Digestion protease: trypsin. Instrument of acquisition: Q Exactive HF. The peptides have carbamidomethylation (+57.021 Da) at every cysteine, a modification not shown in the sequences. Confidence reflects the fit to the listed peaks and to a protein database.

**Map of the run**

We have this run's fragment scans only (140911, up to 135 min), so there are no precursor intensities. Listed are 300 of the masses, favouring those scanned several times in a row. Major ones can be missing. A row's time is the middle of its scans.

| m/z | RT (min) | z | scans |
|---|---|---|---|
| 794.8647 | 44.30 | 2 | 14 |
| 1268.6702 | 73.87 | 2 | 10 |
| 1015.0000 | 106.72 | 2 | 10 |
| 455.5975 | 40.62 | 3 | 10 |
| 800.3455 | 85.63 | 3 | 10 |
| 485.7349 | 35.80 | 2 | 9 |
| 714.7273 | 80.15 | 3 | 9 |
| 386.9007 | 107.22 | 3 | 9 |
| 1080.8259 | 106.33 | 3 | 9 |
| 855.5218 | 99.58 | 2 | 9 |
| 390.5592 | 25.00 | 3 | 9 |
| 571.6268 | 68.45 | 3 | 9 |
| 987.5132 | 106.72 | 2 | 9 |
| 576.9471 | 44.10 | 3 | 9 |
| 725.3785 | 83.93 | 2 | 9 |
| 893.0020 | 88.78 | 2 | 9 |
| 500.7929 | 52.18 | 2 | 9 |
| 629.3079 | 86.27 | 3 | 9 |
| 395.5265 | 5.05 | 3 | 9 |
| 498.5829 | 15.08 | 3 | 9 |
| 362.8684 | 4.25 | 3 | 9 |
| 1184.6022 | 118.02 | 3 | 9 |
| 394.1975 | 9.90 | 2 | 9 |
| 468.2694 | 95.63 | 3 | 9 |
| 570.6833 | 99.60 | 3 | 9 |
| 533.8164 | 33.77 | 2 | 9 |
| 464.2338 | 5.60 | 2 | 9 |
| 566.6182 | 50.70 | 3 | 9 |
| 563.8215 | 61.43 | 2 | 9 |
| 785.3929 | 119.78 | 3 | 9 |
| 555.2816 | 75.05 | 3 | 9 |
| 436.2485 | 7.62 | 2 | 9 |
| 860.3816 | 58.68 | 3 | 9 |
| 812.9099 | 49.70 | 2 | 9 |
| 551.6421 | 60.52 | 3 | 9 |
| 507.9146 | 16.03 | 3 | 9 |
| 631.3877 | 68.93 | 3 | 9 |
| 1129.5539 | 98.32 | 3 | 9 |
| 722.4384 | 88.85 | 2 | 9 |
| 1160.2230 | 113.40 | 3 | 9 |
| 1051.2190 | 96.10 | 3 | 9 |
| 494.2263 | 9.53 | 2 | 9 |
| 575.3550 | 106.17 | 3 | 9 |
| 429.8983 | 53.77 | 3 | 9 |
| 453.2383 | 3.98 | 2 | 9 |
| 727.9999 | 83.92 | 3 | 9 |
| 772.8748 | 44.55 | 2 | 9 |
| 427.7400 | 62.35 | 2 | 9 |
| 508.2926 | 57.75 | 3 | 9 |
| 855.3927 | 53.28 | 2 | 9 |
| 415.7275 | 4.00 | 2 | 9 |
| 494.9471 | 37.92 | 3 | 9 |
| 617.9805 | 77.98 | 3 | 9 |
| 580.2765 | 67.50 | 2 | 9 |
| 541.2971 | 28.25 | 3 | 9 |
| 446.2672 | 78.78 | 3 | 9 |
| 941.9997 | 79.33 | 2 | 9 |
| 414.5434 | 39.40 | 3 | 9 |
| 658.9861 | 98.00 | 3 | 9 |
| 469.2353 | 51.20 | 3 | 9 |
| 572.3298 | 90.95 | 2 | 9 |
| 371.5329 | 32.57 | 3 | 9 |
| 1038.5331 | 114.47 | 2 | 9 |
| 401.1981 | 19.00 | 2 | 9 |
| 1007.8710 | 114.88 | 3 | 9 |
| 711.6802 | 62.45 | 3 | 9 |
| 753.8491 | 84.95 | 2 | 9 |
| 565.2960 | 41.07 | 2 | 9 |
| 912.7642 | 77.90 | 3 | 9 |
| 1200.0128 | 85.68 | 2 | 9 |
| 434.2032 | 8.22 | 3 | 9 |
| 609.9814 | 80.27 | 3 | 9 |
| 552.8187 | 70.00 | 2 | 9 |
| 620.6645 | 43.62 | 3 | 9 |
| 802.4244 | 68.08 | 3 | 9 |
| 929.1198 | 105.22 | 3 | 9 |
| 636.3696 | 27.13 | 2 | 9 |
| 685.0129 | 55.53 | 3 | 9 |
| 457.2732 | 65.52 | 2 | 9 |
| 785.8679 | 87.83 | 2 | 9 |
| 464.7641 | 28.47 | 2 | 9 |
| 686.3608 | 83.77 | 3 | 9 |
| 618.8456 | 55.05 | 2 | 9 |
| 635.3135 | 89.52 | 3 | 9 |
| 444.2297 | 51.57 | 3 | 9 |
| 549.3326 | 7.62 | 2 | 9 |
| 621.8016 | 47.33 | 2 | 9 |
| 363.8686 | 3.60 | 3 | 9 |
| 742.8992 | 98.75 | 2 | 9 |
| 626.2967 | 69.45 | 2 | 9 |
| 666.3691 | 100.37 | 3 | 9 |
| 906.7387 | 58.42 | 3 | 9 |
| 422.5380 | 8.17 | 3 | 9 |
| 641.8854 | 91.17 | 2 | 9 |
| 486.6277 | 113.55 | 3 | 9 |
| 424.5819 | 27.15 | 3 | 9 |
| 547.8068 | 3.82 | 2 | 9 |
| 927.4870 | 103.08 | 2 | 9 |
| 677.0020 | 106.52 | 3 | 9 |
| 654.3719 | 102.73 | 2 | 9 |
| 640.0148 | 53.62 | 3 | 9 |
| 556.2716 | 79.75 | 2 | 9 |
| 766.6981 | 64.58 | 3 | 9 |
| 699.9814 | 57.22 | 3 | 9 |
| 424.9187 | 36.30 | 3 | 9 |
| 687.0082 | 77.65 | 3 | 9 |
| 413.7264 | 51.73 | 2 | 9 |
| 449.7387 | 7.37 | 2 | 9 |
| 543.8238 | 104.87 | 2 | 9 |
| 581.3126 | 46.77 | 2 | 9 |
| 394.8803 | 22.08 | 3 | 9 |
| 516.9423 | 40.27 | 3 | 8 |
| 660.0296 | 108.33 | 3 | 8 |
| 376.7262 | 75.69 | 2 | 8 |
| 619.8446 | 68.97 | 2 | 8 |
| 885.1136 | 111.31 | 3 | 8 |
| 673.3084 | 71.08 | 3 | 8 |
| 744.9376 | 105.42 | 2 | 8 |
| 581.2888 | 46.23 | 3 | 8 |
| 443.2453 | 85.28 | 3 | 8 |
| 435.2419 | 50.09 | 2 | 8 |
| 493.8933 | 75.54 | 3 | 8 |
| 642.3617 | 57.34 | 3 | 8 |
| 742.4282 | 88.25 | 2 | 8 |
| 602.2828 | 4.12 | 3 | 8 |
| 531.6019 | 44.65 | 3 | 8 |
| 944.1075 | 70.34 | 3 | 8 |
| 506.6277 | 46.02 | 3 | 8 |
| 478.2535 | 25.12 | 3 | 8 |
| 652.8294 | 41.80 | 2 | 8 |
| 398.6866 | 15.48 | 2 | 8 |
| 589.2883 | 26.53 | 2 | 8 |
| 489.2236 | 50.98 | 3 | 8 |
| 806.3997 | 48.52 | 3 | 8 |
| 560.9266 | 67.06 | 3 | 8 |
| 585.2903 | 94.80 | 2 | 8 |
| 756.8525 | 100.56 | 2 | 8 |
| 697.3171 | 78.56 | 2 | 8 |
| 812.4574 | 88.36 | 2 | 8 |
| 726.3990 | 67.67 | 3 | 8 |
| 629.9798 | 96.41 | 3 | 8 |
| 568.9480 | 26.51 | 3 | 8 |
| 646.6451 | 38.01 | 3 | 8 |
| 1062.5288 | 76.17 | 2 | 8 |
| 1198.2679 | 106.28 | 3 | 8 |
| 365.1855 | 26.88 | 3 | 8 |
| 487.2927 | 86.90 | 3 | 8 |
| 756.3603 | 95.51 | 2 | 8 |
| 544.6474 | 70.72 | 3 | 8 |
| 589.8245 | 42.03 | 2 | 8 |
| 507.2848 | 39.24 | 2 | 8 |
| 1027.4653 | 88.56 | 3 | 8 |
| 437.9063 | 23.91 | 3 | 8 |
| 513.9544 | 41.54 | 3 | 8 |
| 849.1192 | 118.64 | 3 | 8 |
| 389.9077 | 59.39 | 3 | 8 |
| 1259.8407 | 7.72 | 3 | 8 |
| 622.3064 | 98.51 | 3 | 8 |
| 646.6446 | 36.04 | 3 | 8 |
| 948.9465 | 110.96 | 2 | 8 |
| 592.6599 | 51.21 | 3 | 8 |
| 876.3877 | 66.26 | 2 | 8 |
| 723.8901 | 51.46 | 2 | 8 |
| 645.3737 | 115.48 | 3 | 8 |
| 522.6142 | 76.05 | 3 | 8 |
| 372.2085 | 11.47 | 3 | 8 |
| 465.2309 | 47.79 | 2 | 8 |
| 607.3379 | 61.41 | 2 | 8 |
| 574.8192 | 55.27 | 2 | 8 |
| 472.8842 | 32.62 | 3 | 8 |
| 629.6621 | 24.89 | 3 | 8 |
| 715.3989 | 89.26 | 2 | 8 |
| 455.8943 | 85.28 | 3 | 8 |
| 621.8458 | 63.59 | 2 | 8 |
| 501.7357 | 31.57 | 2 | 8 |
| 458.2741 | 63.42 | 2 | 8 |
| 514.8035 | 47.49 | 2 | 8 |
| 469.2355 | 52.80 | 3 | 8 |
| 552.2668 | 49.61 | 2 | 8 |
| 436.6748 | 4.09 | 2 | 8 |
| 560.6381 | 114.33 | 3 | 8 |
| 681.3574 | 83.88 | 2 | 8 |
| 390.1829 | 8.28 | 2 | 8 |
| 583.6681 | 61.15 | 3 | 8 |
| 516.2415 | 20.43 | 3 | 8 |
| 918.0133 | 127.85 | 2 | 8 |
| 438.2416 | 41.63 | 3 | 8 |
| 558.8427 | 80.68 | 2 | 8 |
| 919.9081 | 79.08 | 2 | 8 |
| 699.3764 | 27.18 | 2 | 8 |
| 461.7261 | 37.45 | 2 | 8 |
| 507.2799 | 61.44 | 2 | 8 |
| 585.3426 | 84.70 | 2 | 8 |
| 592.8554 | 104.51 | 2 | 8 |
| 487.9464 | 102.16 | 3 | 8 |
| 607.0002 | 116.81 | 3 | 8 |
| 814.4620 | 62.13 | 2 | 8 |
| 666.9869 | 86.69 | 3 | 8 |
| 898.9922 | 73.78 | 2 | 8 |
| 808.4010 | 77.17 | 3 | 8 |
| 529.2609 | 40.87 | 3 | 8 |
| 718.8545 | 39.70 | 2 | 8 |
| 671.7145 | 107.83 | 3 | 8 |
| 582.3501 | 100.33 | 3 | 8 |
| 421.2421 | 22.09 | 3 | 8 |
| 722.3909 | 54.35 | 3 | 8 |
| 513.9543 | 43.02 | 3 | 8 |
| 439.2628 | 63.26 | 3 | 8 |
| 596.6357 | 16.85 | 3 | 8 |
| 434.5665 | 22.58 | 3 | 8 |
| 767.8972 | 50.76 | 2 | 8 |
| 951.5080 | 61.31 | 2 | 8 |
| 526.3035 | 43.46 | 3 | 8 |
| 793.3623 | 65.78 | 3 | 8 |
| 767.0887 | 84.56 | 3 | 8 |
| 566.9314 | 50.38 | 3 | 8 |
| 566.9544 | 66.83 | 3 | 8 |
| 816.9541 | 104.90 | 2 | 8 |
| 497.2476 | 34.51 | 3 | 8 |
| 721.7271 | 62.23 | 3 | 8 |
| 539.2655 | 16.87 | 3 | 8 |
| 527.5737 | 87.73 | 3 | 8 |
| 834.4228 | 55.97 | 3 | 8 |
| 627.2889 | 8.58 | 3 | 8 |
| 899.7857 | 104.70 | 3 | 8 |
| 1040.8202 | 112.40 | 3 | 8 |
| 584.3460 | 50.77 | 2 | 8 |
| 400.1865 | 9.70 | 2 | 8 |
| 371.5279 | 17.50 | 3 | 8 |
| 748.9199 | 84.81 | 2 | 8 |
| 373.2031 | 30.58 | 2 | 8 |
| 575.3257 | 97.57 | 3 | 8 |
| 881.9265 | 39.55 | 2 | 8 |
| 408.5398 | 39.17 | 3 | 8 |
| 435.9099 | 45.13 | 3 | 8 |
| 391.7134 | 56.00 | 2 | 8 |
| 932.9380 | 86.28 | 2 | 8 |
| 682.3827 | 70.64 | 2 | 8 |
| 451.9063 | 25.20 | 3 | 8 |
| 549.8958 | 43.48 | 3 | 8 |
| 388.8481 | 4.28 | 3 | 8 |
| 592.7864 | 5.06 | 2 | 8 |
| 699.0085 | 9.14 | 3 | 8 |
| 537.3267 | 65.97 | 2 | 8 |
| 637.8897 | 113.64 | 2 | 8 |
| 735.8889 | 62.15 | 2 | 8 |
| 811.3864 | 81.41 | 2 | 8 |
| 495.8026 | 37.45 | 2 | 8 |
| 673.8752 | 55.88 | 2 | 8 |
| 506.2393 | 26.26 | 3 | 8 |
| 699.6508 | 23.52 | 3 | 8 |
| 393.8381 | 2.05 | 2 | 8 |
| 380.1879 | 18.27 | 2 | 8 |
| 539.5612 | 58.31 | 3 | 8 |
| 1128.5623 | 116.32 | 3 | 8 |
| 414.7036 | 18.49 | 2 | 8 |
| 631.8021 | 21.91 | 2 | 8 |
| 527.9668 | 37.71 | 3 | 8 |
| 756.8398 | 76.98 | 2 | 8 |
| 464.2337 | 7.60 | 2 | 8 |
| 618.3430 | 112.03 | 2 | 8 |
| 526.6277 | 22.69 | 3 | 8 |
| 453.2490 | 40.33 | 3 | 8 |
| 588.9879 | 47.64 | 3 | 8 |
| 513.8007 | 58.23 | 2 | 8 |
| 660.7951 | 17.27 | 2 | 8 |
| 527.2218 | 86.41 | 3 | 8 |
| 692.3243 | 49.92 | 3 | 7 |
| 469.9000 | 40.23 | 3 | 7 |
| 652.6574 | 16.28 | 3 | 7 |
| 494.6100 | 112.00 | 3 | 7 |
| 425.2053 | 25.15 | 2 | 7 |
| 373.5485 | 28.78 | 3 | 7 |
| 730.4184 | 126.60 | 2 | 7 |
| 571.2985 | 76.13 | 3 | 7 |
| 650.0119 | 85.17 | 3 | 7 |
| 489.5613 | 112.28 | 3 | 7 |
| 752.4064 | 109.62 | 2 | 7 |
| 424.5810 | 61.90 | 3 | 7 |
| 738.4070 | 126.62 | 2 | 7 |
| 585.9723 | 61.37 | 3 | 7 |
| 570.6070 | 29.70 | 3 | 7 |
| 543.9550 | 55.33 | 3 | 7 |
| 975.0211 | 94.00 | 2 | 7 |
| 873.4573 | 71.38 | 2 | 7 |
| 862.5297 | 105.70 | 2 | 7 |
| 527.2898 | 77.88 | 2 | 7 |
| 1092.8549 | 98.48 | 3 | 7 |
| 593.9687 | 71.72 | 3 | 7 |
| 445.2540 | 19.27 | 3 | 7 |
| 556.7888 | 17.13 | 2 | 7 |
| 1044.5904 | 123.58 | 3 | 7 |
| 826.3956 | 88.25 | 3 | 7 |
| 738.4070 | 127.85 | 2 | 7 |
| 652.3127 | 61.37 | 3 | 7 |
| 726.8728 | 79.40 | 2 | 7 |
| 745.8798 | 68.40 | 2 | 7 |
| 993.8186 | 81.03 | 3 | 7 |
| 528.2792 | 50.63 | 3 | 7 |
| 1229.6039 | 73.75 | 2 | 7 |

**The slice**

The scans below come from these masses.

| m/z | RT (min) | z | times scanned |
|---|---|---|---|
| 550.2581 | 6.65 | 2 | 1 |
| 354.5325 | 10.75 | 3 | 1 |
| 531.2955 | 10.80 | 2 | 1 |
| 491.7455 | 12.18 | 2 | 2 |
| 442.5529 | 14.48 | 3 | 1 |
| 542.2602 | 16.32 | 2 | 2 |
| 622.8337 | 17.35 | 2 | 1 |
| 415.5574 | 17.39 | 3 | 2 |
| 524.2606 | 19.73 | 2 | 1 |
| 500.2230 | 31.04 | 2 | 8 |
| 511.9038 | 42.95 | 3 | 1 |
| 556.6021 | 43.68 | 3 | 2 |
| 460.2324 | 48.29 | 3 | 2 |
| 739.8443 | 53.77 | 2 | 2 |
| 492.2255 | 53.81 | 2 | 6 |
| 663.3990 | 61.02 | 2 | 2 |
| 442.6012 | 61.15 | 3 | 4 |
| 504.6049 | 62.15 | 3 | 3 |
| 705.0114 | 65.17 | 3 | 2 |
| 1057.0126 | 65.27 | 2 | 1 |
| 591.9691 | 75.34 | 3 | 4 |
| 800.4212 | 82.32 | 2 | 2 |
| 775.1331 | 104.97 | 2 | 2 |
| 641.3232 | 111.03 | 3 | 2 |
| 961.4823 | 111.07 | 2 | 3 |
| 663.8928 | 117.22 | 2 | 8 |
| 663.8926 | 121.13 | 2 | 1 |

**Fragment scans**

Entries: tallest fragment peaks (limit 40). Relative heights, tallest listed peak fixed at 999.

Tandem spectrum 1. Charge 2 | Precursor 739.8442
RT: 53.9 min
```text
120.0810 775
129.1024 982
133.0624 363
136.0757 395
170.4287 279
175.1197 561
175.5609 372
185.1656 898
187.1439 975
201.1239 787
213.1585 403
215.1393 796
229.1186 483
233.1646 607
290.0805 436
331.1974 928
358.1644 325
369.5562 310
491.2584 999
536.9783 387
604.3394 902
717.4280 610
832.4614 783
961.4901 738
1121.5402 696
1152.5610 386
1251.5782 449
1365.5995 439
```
Best match: LDECEDLLTSNR[Methyl], weak
Fragment matches: [(201.1239, "a2"), (229.1186, "b2"), (358.1644, "b3"), (491.2584, "y4"), (604.3394, "y5"), (717.4280, "y6"), (832.4614, "y7"), (961.4901, "y8"), (1121.5402, "y9"), (1365.5995, "y11")]

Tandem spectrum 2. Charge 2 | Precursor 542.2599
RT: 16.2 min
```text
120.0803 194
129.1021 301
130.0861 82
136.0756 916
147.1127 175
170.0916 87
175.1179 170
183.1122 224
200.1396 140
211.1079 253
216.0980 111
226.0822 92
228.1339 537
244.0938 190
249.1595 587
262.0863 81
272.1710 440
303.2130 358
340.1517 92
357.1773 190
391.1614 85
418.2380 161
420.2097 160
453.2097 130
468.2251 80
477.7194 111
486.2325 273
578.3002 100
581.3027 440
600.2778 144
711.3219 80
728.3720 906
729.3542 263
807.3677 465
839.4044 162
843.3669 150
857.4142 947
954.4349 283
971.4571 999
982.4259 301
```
Best match: YINDTQMAK, strong
Fragment matches: [(129.1021, "y1-18"), (130.0861, "y1-17"), (136.0756, "imm Y"), (147.1127, "y1"), (200.1396, "y2-18"), (249.1595, "a2"), (578.3002, "y5"), (807.3677, "y7")]
Looks chimeric with: INEFYDRK/2 at m/z 542.77, with b2 228.1339, y2 303.2130, b3 357.1773, y3 418.2380, y4 581.3027, y5 728.3720, y6 857.4142, y7 971.4571

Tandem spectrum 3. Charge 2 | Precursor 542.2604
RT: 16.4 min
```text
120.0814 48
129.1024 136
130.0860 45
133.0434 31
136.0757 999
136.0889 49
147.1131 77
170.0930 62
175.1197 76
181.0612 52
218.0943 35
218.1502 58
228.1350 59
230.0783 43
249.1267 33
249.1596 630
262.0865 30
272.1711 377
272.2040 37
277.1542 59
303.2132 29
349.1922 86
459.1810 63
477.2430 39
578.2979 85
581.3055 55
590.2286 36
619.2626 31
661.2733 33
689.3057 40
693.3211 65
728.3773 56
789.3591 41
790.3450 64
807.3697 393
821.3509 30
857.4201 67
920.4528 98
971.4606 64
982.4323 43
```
Same precursor as scan 2 and at about the same time. The peaks in common include scan 2's y1, y5 and y7.
Best match: YINDTQMAK, very strong
Fragment matches: [(129.1024, "y1-18"), (130.0860, "y1-17"), (136.0757, "imm Y"), (147.1131, "y1"), (218.1502, "y2"), (230.0783, "int(ND)"), (249.1596, "a2"), (277.1542, "b2"), (349.1922, "y3"), (459.1810, "int(NDTQ)"), (578.2979, "y5"), (693.3211, "y6"), (789.3591, "y7-18"), (790.3450, "y7-17"), (807.3697, "y7"), (920.4528, "y8")]
Looks chimeric with: INEFYDRK/2 at m/z 542.77, with b2 228.1350, y2 303.2132, y4 581.3055, y5 728.3773, y6 857.4201, y7 971.4606

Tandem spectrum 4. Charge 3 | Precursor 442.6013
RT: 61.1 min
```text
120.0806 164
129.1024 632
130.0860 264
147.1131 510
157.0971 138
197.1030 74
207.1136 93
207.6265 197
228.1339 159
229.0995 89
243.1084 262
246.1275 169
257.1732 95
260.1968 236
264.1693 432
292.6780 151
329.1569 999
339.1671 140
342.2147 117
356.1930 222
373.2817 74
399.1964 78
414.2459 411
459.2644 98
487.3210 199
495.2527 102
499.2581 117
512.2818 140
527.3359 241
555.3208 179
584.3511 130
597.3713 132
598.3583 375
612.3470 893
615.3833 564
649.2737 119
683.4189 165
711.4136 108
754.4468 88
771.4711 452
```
Best match: GRDLIGVQNLIK, very strong
Fragment matches: [(129.1024, "y1-18"), (130.0860, "y1-17"), (147.1131, "y1"), (157.0971, "int(GV)"), (197.1030, "b2-17"), (228.1339, "int(VQ)"), (243.1084, "int(QN)"), (260.1968, "y2"), (329.1569, "b3"), (356.1930, "int(QNL)"), (373.2817, "y3"), (399.1964, "int(GVQN)"), (487.3210, "y4"), (555.3208, "b5"), (584.3511, "a6"), (598.3583, "y5-17"), (612.3470, "b6"), (615.3833, "y5"), (683.4189, "a7"), (711.4136, "b7"), (754.4468, "y7-17"), (771.4711, "y7")]

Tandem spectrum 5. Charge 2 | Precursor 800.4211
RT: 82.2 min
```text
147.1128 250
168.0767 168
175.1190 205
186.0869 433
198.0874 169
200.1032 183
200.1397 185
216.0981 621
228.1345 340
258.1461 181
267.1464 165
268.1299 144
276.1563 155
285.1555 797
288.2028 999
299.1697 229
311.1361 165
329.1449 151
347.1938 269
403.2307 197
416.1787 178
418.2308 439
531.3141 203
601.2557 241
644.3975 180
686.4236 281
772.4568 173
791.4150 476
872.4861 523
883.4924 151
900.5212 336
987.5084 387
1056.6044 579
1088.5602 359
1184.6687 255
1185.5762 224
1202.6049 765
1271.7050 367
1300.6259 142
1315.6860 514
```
Best match: [Acetyl]-ASQSQGVQQLLAAEK, very strong
Fragment matches: [(147.1128, "y1"), (258.1461, "y2-18"), (276.1563, "y2"), (285.1555, "int(QGV)"), (311.1361, "b3-18"), (329.1449, "b3"), (347.1938, "y3"), (416.1787, "b4"), (418.2308, "y4"), (531.3141, "y5"), (601.2557, "b6"), (644.3975, "y6"), (772.4568, "y7"), (791.4150, "prec-18^2"), (883.4924, "y8-17"), (900.5212, "y8"), (1056.6044, "y10"), (1184.6687, "y11"), (1271.7050, "y12")]

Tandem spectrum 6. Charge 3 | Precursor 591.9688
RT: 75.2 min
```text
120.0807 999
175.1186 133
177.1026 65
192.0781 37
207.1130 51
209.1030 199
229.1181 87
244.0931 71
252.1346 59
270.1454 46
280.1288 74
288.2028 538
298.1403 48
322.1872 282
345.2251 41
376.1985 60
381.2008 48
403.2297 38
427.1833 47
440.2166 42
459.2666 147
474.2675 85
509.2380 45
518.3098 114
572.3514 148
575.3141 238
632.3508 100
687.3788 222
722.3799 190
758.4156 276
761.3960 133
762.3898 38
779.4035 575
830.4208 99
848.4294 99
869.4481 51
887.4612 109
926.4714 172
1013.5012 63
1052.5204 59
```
Best match: AHLPVNESFGFTADLR, very strong
Fragment matches: [(120.0807, "imm F"), (175.1186, "y1"), (209.1030, "b2"), (229.1181, "int(DL)"), (244.0931, "int(NE)"), (288.2028, "y2"), (322.1872, "b3"), (381.2008, "b7^2"), (403.2297, "y3"), (440.2166, "int(PVNE)"), (474.2675, "y4"), (518.3098, "b5"), (575.3141, "y5"), (632.3508, "b6"), (722.3799, "y6"), (761.3960, "b7"), (779.4035, "y7"), (830.4208, "b8-18"), (848.4294, "b8"), (926.4714, "y8"), (1013.5012, "y9"), (1052.5204, "b10")]

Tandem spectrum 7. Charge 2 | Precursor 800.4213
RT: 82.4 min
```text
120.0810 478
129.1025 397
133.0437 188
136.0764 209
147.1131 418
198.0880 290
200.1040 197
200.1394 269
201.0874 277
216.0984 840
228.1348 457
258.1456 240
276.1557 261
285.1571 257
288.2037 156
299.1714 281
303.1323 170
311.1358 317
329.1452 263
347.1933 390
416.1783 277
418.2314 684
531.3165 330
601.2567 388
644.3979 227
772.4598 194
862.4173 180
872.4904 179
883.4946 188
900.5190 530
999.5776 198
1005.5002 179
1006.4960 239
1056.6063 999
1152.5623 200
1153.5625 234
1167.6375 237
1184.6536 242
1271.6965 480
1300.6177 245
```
The same precursor as scan 5 and at about the same time. Recurring here: that scan's y4, y5, y6, y7, y8, y10, y11 and y12.
Best match: [Acetyl]-ASQSQGVQQLLAAEK, very strong
Fragment matches: [(129.1025, "y1-18"), (147.1131, "y1"), (198.0880, "int(SQ-18)"), (200.1394, "int(VQ-28)"), (201.0874, "b2"), (216.0984, "int(SQ)"), (228.1348, "int(VQ)"), (258.1456, "y2-18"), (276.1557, "y2"), (285.1571, "int(QGV)"), (303.1323, "int(SQS)"), (311.1358, "b3-18"), (329.1452, "b3"), (347.1933, "y3"), (416.1783, "b4"), (418.2314, "y4"), (531.3165, "y5"), (601.2567, "b6"), (644.3979, "y6"), (772.4598, "y7"), (883.4946, "y8-17"), (900.5190, "y8"), (999.5776, "y9"), (1056.6063, "y10"), (1167.6375, "y11-17"), (1184.6536, "y11"), (1271.6965, "y12")]

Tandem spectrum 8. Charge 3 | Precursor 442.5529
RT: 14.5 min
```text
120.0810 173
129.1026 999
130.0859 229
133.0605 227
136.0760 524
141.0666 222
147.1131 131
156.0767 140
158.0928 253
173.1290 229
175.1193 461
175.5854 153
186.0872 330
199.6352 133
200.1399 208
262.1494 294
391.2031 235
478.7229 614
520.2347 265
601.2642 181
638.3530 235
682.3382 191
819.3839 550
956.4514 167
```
Best match: ANALHGELEESR, strong
Fragment matches: [(158.0928, "a2"), (175.1193, "y1"), (186.0872, "b2"), (262.1494, "y2"), (478.7229, "y8^2"), (520.2347, "y4"), (819.3839, "y7"), (956.4514, "y8")]

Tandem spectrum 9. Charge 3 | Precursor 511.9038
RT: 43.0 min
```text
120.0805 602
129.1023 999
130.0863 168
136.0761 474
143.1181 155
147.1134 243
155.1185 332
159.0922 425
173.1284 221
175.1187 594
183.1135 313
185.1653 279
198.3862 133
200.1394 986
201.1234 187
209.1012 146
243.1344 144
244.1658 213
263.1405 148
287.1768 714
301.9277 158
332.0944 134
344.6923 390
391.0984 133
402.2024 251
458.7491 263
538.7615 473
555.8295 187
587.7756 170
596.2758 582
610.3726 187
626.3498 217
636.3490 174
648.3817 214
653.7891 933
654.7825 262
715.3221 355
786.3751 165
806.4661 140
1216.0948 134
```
Best match: unidentified

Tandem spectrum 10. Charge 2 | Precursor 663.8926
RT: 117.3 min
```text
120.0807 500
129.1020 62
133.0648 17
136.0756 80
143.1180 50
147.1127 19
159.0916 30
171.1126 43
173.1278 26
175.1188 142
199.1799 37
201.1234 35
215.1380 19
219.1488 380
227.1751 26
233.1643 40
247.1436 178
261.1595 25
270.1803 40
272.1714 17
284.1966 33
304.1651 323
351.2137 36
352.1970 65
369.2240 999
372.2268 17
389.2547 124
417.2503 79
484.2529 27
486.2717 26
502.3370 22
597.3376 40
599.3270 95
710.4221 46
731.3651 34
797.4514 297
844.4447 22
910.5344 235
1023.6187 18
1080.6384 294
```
Best match: FVGLISLIDPPR, very strong
Fragment matches: [(120.0807, "imm F"), (143.1180, "int(GL-28)"), (171.1126, "int(GL)"), (173.1278, "int(IS-28)"), (175.1188, "y1"), (199.1799, "int(LI-28)"), (201.1234, "int(IS)"), (219.1488, "a2"), (227.1751, "int(LI)"), (247.1436, "b2"), (270.1803, "int(VGL)"), (272.1714, "y2"), (284.1966, "int(GLI)"), (304.1651, "b3"), (351.2137, "y3-18"), (352.1970, "y3-17"), (369.2240, "y3"), (389.2547, "a4"), (417.2503, "b4"), (484.2529, "y4"), (597.3376, "y5"), (710.4221, "y6"), (797.4514, "y7"), (910.5344, "y8"), (1023.6187, "y9"), (1080.6384, "y10")]

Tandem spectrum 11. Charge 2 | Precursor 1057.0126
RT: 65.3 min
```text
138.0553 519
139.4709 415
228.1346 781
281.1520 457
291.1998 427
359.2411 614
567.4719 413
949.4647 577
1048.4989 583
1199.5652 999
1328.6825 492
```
Best match: AGVVEDSQKSYQEAFDIAR, weak
Fragment matches: [(228.1346, "b3"), (359.2411, "y3"), (949.4647, "y8"), (1048.4989, "prec-17^2"), (1199.5652, "y10")]

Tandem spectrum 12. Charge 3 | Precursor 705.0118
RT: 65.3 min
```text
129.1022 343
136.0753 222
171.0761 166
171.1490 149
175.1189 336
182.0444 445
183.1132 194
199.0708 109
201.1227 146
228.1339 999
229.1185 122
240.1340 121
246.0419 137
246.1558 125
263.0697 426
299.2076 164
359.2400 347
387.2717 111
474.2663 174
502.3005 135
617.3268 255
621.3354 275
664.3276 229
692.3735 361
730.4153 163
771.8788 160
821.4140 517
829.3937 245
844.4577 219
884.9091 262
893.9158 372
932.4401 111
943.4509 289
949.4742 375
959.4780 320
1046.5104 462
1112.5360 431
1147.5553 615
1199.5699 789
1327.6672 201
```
Best match: AGVVEDSQKSYQEAFDIAR, very strong
Fragment matches: [(136.0753, "imm Y"), (175.1189, "y1"), (201.1227, "int(VE-28)"), (228.1339, "b3"), (229.1185, "int(VE)"), (246.1558, "y2"), (359.2400, "y3"), (474.2663, "y4"), (621.3354, "y5"), (692.3735, "y6"), (771.8788, "y13^2"), (821.4140, "y7"), (829.3937, "y14^2"), (884.9091, "y15-18^2"), (893.9158, "y15^2"), (932.4401, "y8-17"), (943.4509, "y16^2"), (949.4742, "y8"), (1112.5360, "y9"), (1199.5699, "y10"), (1327.6672, "y11")]

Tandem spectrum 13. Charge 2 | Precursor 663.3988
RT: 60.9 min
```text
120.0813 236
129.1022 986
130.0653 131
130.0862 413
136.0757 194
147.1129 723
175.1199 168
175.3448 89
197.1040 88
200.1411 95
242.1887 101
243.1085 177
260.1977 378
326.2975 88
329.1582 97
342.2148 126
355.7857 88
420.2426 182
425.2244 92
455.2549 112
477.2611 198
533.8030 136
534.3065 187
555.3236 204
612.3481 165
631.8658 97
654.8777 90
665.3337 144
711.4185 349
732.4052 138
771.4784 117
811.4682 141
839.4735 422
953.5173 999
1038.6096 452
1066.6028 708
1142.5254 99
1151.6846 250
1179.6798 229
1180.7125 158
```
Same neutral mass as scan 4, at another charge and at about the same time. Recurring here: scan 4's b3, b5, b6, b7, y1, y2 and y7.
Best match: GRDLIGVQNLIK, very strong
Fragment matches: [(129.1022, "y1-18"), (130.0862, "y1-17"), (147.1129, "y1"), (197.1040, "b2-17"), (242.1887, "y2-18"), (243.1085, "int(QN)"), (260.1977, "y2"), (329.1582, "b3"), (420.2426, "b8^2"), (477.2611, "b9^2"), (533.8030, "b10^2"), (555.3236, "b5"), (612.3481, "b6"), (654.8777, "prec-17^2"), (711.4185, "b7"), (771.4784, "y7"), (839.4735, "b8"), (953.5173, "b9"), (1038.6096, "a10"), (1066.6028, "b10"), (1151.6846, "a11"), (1179.6798, "b11")]

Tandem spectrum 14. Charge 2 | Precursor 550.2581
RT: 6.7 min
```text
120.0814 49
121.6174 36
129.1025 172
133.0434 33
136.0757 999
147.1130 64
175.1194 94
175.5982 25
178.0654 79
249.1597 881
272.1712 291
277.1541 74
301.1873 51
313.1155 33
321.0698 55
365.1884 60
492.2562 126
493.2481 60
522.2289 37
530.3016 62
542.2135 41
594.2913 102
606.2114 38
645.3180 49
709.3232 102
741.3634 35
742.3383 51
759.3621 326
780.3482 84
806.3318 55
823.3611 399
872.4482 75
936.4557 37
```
Relative to scan 3, this peptide measures about 16.00 Da heavier. The peaks in common include that scan's b2 and y1. Shifted by that mass: that scan's y3 to 365.1884, y5 to 594.2913, y6 to 709.3232, y7 to 823.3611, y8 to 936.4557.
Best match: YINDTQM[Oxidation]AK, very strong
Fragment matches: [(129.1025, "y1-18"), (136.0757, "imm Y"), (147.1130, "y1"), (249.1597, "a2"), (277.1541, "b2"), (301.1873, "y3-64"), (365.1884, "y3"), (493.2481, "y4"), (594.2913, "y5"), (645.3180, "y6-64"), (709.3232, "y6"), (759.3621, "y7-64"), (806.3318, "y7-17"), (823.3611, "y7"), (872.4482, "y8-64"), (936.4557, "y8")]

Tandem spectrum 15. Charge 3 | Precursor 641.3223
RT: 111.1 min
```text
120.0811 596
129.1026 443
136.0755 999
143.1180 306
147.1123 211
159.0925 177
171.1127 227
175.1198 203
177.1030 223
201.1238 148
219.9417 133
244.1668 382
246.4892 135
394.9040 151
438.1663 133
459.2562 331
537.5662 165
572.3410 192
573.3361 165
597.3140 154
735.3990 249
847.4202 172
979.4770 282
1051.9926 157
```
Best match: GITWGPDTLDEYLTNPK with an M+2 precursor, very strong
Fragment matches: [(129.1026, "y1-18"), (136.0755, "imm Y"), (143.1180, "a2"), (147.1123, "y1"), (159.0925, "imm W"), (171.1127, "b2"), (244.1668, "y2"), (459.2562, "y4"), (572.3410, "y5"), (597.3140, "y10^2"), (735.3990, "y6"), (847.4202, "y7-17"), (979.4770, "y8")]

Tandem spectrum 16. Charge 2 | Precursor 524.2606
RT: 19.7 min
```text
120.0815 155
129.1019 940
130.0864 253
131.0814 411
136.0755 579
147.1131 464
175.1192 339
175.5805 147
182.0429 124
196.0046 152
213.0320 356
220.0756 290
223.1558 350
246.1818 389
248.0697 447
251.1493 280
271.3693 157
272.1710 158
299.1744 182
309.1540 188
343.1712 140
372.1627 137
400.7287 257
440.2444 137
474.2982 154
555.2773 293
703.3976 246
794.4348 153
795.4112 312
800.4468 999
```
Best match: SCPTQLDVK, very strong
Fragment matches: [(129.1019, "y1-18"), (130.0864, "y1-17"), (147.1131, "y1"), (220.0756, "a2"), (246.1818, "y2"), (248.0697, "b2"), (400.7287, "y7^2"), (474.2982, "y4"), (555.2773, "int(PTQLD)"), (703.3976, "y6"), (800.4468, "y7")]

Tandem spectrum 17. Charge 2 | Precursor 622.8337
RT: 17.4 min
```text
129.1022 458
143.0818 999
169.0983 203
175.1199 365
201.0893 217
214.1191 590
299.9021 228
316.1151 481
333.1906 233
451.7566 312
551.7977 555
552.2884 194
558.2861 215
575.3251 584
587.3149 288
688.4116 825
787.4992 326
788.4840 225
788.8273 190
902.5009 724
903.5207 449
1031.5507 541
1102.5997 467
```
Best match: AAAEDVINKASR, very strong
Fragment matches: [(143.0818, "b2"), (175.1199, "y1"), (201.0893, "int(AE)"), (214.1191, "b3"), (316.1151, "int(AED)"), (333.1906, "y3"), (451.7566, "y8^2"), (551.7977, "y10^2"), (575.3251, "y5"), (587.3149, "y11^2"), (688.4116, "y6"), (902.5009, "y8"), (1031.5507, "y9"), (1102.5997, "y10")]

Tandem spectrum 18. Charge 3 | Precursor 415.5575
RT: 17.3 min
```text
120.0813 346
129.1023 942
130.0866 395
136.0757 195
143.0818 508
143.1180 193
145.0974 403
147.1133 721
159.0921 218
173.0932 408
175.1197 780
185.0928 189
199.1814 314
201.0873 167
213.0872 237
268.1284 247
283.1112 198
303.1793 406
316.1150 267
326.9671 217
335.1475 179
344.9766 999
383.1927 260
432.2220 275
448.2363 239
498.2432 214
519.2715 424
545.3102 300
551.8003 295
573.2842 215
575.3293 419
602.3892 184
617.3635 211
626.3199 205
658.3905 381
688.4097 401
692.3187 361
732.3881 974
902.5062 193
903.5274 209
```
Same neutral mass as scan 17, at another charge and at about the same time. The peaks in common include scan 17's b2, y1, y5, y6, y8 and y10^2.
Best match: AAAEDVINKASR, strong
Fragment matches: [(143.0818, "b2"), (175.1197, "y1"), (448.2363, "b9-17^2"), (551.8003, "y10^2"), (575.3293, "y5"), (688.4097, "y6"), (902.5062, "y8")]

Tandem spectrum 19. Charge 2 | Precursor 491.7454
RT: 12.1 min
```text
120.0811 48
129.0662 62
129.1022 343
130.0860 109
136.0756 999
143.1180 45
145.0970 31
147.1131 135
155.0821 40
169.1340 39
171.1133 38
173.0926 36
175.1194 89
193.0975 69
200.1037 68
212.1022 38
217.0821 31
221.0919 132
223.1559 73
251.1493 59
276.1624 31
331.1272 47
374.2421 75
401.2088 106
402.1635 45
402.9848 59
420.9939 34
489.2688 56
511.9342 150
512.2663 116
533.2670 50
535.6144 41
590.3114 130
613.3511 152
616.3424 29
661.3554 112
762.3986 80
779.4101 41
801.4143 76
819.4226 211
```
Best match: YGTATDNIK, very strong
Fragment matches: [(129.1022, "y1-18"), (130.0860, "y1-17"), (136.0756, "imm Y"), (145.0970, "int(TA-28)"), (147.1131, "y1"), (155.0821, "int(TA-18)"), (173.0926, "int(TA)"), (193.0975, "a2"), (217.0821, "int(TD)"), (221.0919, "b2"), (331.1272, "int(TDN)"), (374.2421, "y3"), (401.2088, "y8-18^2"), (402.1635, "int(ATDN)"), (489.2688, "y4"), (590.3114, "y5"), (661.3554, "y6"), (762.3986, "y7"), (801.4143, "y8-18"), (819.4226, "y8")]

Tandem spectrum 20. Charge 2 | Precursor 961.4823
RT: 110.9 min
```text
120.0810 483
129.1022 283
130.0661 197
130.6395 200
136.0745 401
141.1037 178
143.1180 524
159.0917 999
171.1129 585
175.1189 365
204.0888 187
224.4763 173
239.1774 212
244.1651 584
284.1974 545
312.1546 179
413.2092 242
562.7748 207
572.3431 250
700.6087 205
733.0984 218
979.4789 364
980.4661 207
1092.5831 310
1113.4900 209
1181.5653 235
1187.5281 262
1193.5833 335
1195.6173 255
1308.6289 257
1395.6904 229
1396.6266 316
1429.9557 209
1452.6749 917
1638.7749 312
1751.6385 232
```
Best match: GITWGPDTLDEYLTNPK with an M+2 precursor, moderate
Fragment matches: [(129.1022, "y1-18"), (136.0745, "imm Y"), (143.1180, "a2"), (159.0917, "imm W"), (171.1129, "b2"), (244.1651, "y2"), (572.3431, "y5"), (979.4789, "y8"), (1193.5833, "y10"), (1308.6289, "y11")]

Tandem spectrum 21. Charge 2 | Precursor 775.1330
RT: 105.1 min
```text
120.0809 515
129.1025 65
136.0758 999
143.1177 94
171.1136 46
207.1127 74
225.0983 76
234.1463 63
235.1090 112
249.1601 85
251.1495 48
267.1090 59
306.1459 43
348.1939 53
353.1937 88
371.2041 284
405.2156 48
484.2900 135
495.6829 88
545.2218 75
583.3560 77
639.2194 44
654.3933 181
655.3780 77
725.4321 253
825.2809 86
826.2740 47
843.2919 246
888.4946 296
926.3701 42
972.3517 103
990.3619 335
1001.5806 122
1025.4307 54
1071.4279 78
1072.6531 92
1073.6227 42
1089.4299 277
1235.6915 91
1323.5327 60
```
Best match: unidentified

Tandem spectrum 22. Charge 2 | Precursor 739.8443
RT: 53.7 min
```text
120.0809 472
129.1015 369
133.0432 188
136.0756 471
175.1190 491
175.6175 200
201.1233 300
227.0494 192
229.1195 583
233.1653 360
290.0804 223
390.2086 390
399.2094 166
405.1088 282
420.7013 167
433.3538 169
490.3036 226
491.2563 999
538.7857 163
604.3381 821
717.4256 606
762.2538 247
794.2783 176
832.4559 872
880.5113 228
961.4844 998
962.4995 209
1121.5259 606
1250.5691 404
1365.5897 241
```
Best match: LDECEDLLTSNR[Methyl], moderate
Fragment matches: [(133.0432, "imm C(cam)"), (201.1233, "a2"), (229.1195, "b2"), (290.0804, "int(EC)"), (390.2086, "y3"), (405.1088, "int(DEC)"), (491.2563, "y4"), (604.3381, "y5"), (717.4256, "y6"), (762.2538, "b6"), (832.4559, "y7"), (961.4844, "y8"), (1121.5259, "y9"), (1250.5691, "y10"), (1365.5897, "y11")]

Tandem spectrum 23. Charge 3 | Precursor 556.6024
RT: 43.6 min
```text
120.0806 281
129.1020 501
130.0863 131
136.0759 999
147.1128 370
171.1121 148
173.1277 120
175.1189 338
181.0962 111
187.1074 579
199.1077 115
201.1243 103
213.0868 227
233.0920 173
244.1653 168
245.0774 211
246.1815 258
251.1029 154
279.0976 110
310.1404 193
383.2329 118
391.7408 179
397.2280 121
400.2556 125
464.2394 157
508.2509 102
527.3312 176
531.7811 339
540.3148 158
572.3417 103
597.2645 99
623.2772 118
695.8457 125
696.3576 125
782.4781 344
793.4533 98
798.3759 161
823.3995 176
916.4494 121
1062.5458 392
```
Best match: YDPTEPGDYRVEVK, strong
Fragment matches: [(129.1020, "y1-18"), (130.0863, "y1-17"), (136.0759, "imm Y"), (147.1128, "y1"), (246.1815, "y2"), (251.1029, "a2"), (279.0976, "b2"), (397.2280, "y6^2"), (531.7811, "y9^2"), (793.4533, "y6"), (1062.5458, "y9")]

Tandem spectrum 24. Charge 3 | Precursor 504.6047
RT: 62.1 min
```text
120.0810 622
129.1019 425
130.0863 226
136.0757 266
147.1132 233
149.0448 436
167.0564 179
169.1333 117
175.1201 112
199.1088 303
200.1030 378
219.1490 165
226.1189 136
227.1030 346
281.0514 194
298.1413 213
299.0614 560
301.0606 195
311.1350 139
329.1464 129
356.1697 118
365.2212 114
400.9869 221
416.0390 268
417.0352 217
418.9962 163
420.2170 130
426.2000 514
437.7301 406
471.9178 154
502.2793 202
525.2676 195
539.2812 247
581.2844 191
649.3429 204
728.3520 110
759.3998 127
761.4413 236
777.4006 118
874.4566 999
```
Best match: not identified

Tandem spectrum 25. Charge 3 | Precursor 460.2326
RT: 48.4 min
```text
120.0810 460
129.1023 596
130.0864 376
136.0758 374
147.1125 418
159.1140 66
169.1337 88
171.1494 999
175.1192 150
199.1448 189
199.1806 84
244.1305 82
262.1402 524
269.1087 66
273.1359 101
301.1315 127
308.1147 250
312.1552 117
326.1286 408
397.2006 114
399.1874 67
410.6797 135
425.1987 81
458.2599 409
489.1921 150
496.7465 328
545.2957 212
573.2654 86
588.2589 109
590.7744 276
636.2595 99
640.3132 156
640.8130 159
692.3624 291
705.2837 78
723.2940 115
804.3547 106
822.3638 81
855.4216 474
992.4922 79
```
Best match: VVGMHYFSPVDK, very strong
Fragment matches: [(120.0810, "imm F"), (129.1023, "y1-18"), (130.0864, "y1-17"), (136.0758, "imm Y"), (147.1125, "y1"), (171.1494, "a2"), (199.1448, "b2"), (244.1305, "y2-18"), (262.1402, "y2"), (269.1087, "int(MH)"), (273.1359, "int(HY-28)"), (301.1315, "int(HY)"), (312.1552, "int(PVD)"), (326.1286, "int(GMH)"), (399.1874, "int(SPVD)"), (425.1987, "int(VGMH)"), (458.2599, "y4"), (489.1921, "int(GMHY)"), (496.7465, "y8^2"), (545.2957, "y5"), (590.7744, "y10^2"), (640.3132, "y11^2"), (640.8130, "y11^2 M+1"), (692.3624, "y6"), (855.4216, "y7"), (992.4922, "y8")]

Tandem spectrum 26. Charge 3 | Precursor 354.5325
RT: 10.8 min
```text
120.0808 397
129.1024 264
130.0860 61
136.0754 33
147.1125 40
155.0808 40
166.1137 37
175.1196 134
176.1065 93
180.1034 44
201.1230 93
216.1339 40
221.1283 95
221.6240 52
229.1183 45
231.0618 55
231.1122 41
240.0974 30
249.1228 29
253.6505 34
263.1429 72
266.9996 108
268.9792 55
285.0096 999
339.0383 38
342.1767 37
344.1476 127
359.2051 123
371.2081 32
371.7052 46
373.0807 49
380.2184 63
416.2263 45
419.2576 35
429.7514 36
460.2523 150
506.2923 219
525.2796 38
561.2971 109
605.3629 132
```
Best match: IDDIVSGSKK, very strong
Fragment matches: [(129.1024, "y1-18"), (130.0860, "y1-17"), (147.1125, "y1"), (201.1230, "a2"), (229.1183, "b2"), (253.6505, "y5^2"), (344.1476, "b3"), (419.2576, "y4"), (506.2923, "y5"), (605.3629, "y6")]

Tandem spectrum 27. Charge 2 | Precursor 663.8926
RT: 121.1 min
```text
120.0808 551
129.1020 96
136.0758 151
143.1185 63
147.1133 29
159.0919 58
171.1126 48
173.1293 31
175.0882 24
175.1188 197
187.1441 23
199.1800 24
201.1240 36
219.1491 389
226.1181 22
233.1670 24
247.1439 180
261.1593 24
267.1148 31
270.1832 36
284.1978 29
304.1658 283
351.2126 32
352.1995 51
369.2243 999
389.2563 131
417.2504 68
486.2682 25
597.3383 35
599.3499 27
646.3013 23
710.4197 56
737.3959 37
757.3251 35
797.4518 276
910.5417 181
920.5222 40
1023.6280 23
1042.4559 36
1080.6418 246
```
Same precursor as scan 10, but 4 min later. Recurring here: scan 10's y1, y3, y5, y6, y7, y8, y9 and y10.
Best match: FVGLISLIDPPR, very strong
Fragment matches: [(120.0808, "imm F"), (143.1185, "int(GL-28)"), (171.1126, "int(GL)"), (173.1293, "int(IS-28)"), (175.1188, "y1"), (201.1240, "int(IS)"), (219.1491, "a2"), (247.1439, "b2"), (270.1832, "int(VGL)"), (284.1978, "int(GLI)"), (304.1658, "b3"), (351.2126, "y3-18"), (352.1995, "y3-17"), (369.2243, "y3"), (389.2563, "a4"), (417.2504, "b4"), (597.3383, "y5"), (599.3499, "b6-18"), (710.4197, "y6"), (797.4518, "y7"), (910.5417, "y8"), (1023.6280, "y9"), (1080.6418, "y10")]

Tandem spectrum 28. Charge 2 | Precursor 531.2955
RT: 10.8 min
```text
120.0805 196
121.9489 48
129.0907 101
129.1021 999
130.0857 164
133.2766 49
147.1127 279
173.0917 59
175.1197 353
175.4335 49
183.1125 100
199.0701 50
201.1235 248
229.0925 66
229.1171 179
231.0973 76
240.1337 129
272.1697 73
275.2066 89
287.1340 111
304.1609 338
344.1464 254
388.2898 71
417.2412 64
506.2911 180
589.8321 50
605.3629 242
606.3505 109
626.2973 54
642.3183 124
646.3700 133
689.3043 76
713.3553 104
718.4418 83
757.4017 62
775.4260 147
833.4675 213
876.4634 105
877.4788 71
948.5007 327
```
The same neutral mass as scan 26, in a different charge state and at about the same time. Shared peaks include that scan's b2, b3, y1, y5 and y6.
Best match: IDDIVSGSKK, very strong
Fragment matches: [(129.1021, "y1-18"), (130.0857, "y1-17"), (147.1127, "y1"), (201.1235, "a2"), (229.1171, "b2"), (275.2066, "y2"), (344.1464, "b3"), (417.2412, "y8^2"), (506.2911, "y5"), (605.3629, "y6"), (718.4418, "y7"), (833.4675, "y8"), (948.5007, "y9")]

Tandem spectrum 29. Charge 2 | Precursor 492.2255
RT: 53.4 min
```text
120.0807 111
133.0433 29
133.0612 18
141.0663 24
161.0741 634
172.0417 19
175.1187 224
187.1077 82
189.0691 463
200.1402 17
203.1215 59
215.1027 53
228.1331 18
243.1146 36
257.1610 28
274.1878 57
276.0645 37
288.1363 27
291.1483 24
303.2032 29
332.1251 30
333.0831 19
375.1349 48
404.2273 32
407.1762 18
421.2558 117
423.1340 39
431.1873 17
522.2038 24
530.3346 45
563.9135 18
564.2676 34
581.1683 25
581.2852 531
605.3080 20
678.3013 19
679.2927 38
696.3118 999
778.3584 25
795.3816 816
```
Best match: GMVDCFVR, very strong
Fragment matches: [(120.0807, "imm F"), (133.0433, "imm C(cam)"), (161.0741, "a2"), (175.1187, "y1"), (187.1077, "int(VD-28)"), (189.0691, "b2"), (215.1027, "int(VD)"), (257.1610, "y2-17"), (274.1878, "y2"), (276.0645, "int(DC)"), (288.1363, "b3"), (291.1483, "y4^2"), (375.1349, "int(VDC)"), (404.2273, "y3-17"), (407.1762, "int(CFV)"), (421.2558, "y3"), (423.1340, "int(DCF)"), (522.2038, "int(VDCF)"), (581.2852, "y4"), (678.3013, "y5-18"), (679.2927, "y5-17"), (696.3118, "y5"), (778.3584, "y6-17"), (795.3816, "y6")]

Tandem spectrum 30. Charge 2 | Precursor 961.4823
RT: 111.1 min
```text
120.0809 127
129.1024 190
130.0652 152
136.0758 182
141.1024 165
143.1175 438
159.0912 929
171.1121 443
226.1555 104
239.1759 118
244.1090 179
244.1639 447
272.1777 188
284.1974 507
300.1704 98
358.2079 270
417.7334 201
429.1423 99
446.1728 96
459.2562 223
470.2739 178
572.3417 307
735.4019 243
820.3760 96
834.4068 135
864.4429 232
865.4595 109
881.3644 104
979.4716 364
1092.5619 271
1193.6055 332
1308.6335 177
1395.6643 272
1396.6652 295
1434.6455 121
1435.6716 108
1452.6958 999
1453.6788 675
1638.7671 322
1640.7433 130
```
Best match: GITWGPDTLDEYLTNPK with an M+2 precursor, strong
Fragment matches: [(129.1024, "y1-18"), (136.0758, "imm Y"), (143.1175, "a2"), (159.0912, "imm W"), (171.1121, "b2"), (226.1555, "y2-18"), (244.1090, "int(WG)"), (244.1639, "y2"), (358.2079, "y3"), (459.2562, "y4"), (572.3417, "y5"), (735.4019, "y6"), (864.4429, "y7"), (979.4716, "y8"), (1092.5619, "y9"), (1193.6055, "y10"), (1308.6335, "y11")]

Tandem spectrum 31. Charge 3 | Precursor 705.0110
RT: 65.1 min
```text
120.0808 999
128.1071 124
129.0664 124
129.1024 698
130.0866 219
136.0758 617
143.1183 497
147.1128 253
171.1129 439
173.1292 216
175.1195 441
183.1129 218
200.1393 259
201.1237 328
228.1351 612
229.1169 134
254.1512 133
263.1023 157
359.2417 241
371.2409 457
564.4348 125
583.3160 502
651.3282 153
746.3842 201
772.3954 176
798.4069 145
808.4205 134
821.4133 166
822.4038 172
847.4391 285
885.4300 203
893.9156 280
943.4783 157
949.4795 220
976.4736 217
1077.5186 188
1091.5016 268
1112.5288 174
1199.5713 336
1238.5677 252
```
Same precursor as scan 12 and at about the same time. Shared peaks include that scan's b3, y1, y3, y7, y8, y10 and y15^2.
Best match: AGVVEDSQKSYQEAFDIAR, very strong
Fragment matches: [(120.0808, "imm F"), (129.0664, "b2"), (136.0758, "imm Y"), (175.1195, "y1"), (200.1393, "a3"), (228.1351, "b3"), (359.2417, "y3"), (821.4133, "y7"), (893.9156, "y15^2"), (949.4795, "y8"), (1199.5713, "y10")]

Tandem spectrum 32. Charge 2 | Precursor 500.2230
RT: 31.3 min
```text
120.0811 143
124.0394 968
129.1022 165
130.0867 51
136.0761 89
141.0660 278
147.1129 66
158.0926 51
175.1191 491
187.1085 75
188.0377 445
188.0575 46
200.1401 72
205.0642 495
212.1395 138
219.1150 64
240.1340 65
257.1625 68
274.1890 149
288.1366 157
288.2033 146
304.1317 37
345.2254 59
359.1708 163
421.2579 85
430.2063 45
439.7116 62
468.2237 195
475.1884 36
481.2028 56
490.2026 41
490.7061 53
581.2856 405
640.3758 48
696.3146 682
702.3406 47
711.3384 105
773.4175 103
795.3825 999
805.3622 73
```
Against scan 29, this peptide measures about 16.00 Da heavier. The peaks in common include that scan's y1, y2, y3, y4, y5 and y6. Shifted by that mass: scan 29's b2 to 205.0642, b3 to 304.1317.
Best match: GM[Oxidation]VDCFVR, very strong
Fragment matches: [(120.0811, "imm F"), (141.0660, "b2-64"), (158.0926, "y1-17"), (175.1191, "y1"), (205.0642, "b2"), (240.1340, "b3-64"), (257.1625, "y2-17"), (274.1890, "y2"), (304.1317, "b3"), (421.2579, "y3"), (468.2237, "prec-64^2"), (581.2856, "y4"), (696.3146, "y5"), (795.3825, "y6")]

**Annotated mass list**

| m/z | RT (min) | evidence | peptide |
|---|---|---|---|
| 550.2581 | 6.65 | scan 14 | YINDTQM[Oxidation]AK |
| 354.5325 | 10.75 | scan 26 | IDDIVSGSKK |
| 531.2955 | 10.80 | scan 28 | IDDIVSGSKK |
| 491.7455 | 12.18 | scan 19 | YGTATDNIK |
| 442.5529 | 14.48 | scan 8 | ANALHGELEESR |
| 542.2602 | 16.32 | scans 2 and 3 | YINDTQMAK |
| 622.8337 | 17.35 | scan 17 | AAAEDVINKASR |
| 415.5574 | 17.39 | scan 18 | AAAEDVINKASR |
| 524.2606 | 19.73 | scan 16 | SCPTQLDVK |
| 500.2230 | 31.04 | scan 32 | GM[Oxidation]VDCFVR |
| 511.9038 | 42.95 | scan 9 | unlabelled |
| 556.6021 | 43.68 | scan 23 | YDPTEPGDYRVEVK |
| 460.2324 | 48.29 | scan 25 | VVGMHYFSPVDK |
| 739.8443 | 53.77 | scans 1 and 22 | LDECEDLLTSNR[Methyl] (uncertain) |
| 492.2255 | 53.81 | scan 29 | GMVDCFVR |
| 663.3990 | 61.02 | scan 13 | GRDLIGVQNLIK |
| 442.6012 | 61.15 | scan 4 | GRDLIGVQNLIK |
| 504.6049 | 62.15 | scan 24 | unlabelled |
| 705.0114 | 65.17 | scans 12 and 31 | AGVVEDSQKSYQEAFDIAR |
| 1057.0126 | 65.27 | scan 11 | AGVVEDSQKSYQEAFDIAR (uncertain) |
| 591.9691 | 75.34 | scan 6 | AHLPVNESFGFTADLR |
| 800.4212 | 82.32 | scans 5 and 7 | [Acetyl]-ASQSQGVQQLLAAEK |
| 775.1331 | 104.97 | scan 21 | unlabelled |
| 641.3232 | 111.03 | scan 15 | GITWGPDTLDEYLTNPK with an M+2 precursor |
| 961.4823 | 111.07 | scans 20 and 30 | GITWGPDTLDEYLTNPK with an M+2 precursor |
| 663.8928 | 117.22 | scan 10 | FVGLISLIDPPR |
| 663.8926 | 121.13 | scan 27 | FVGLISLIDPPR |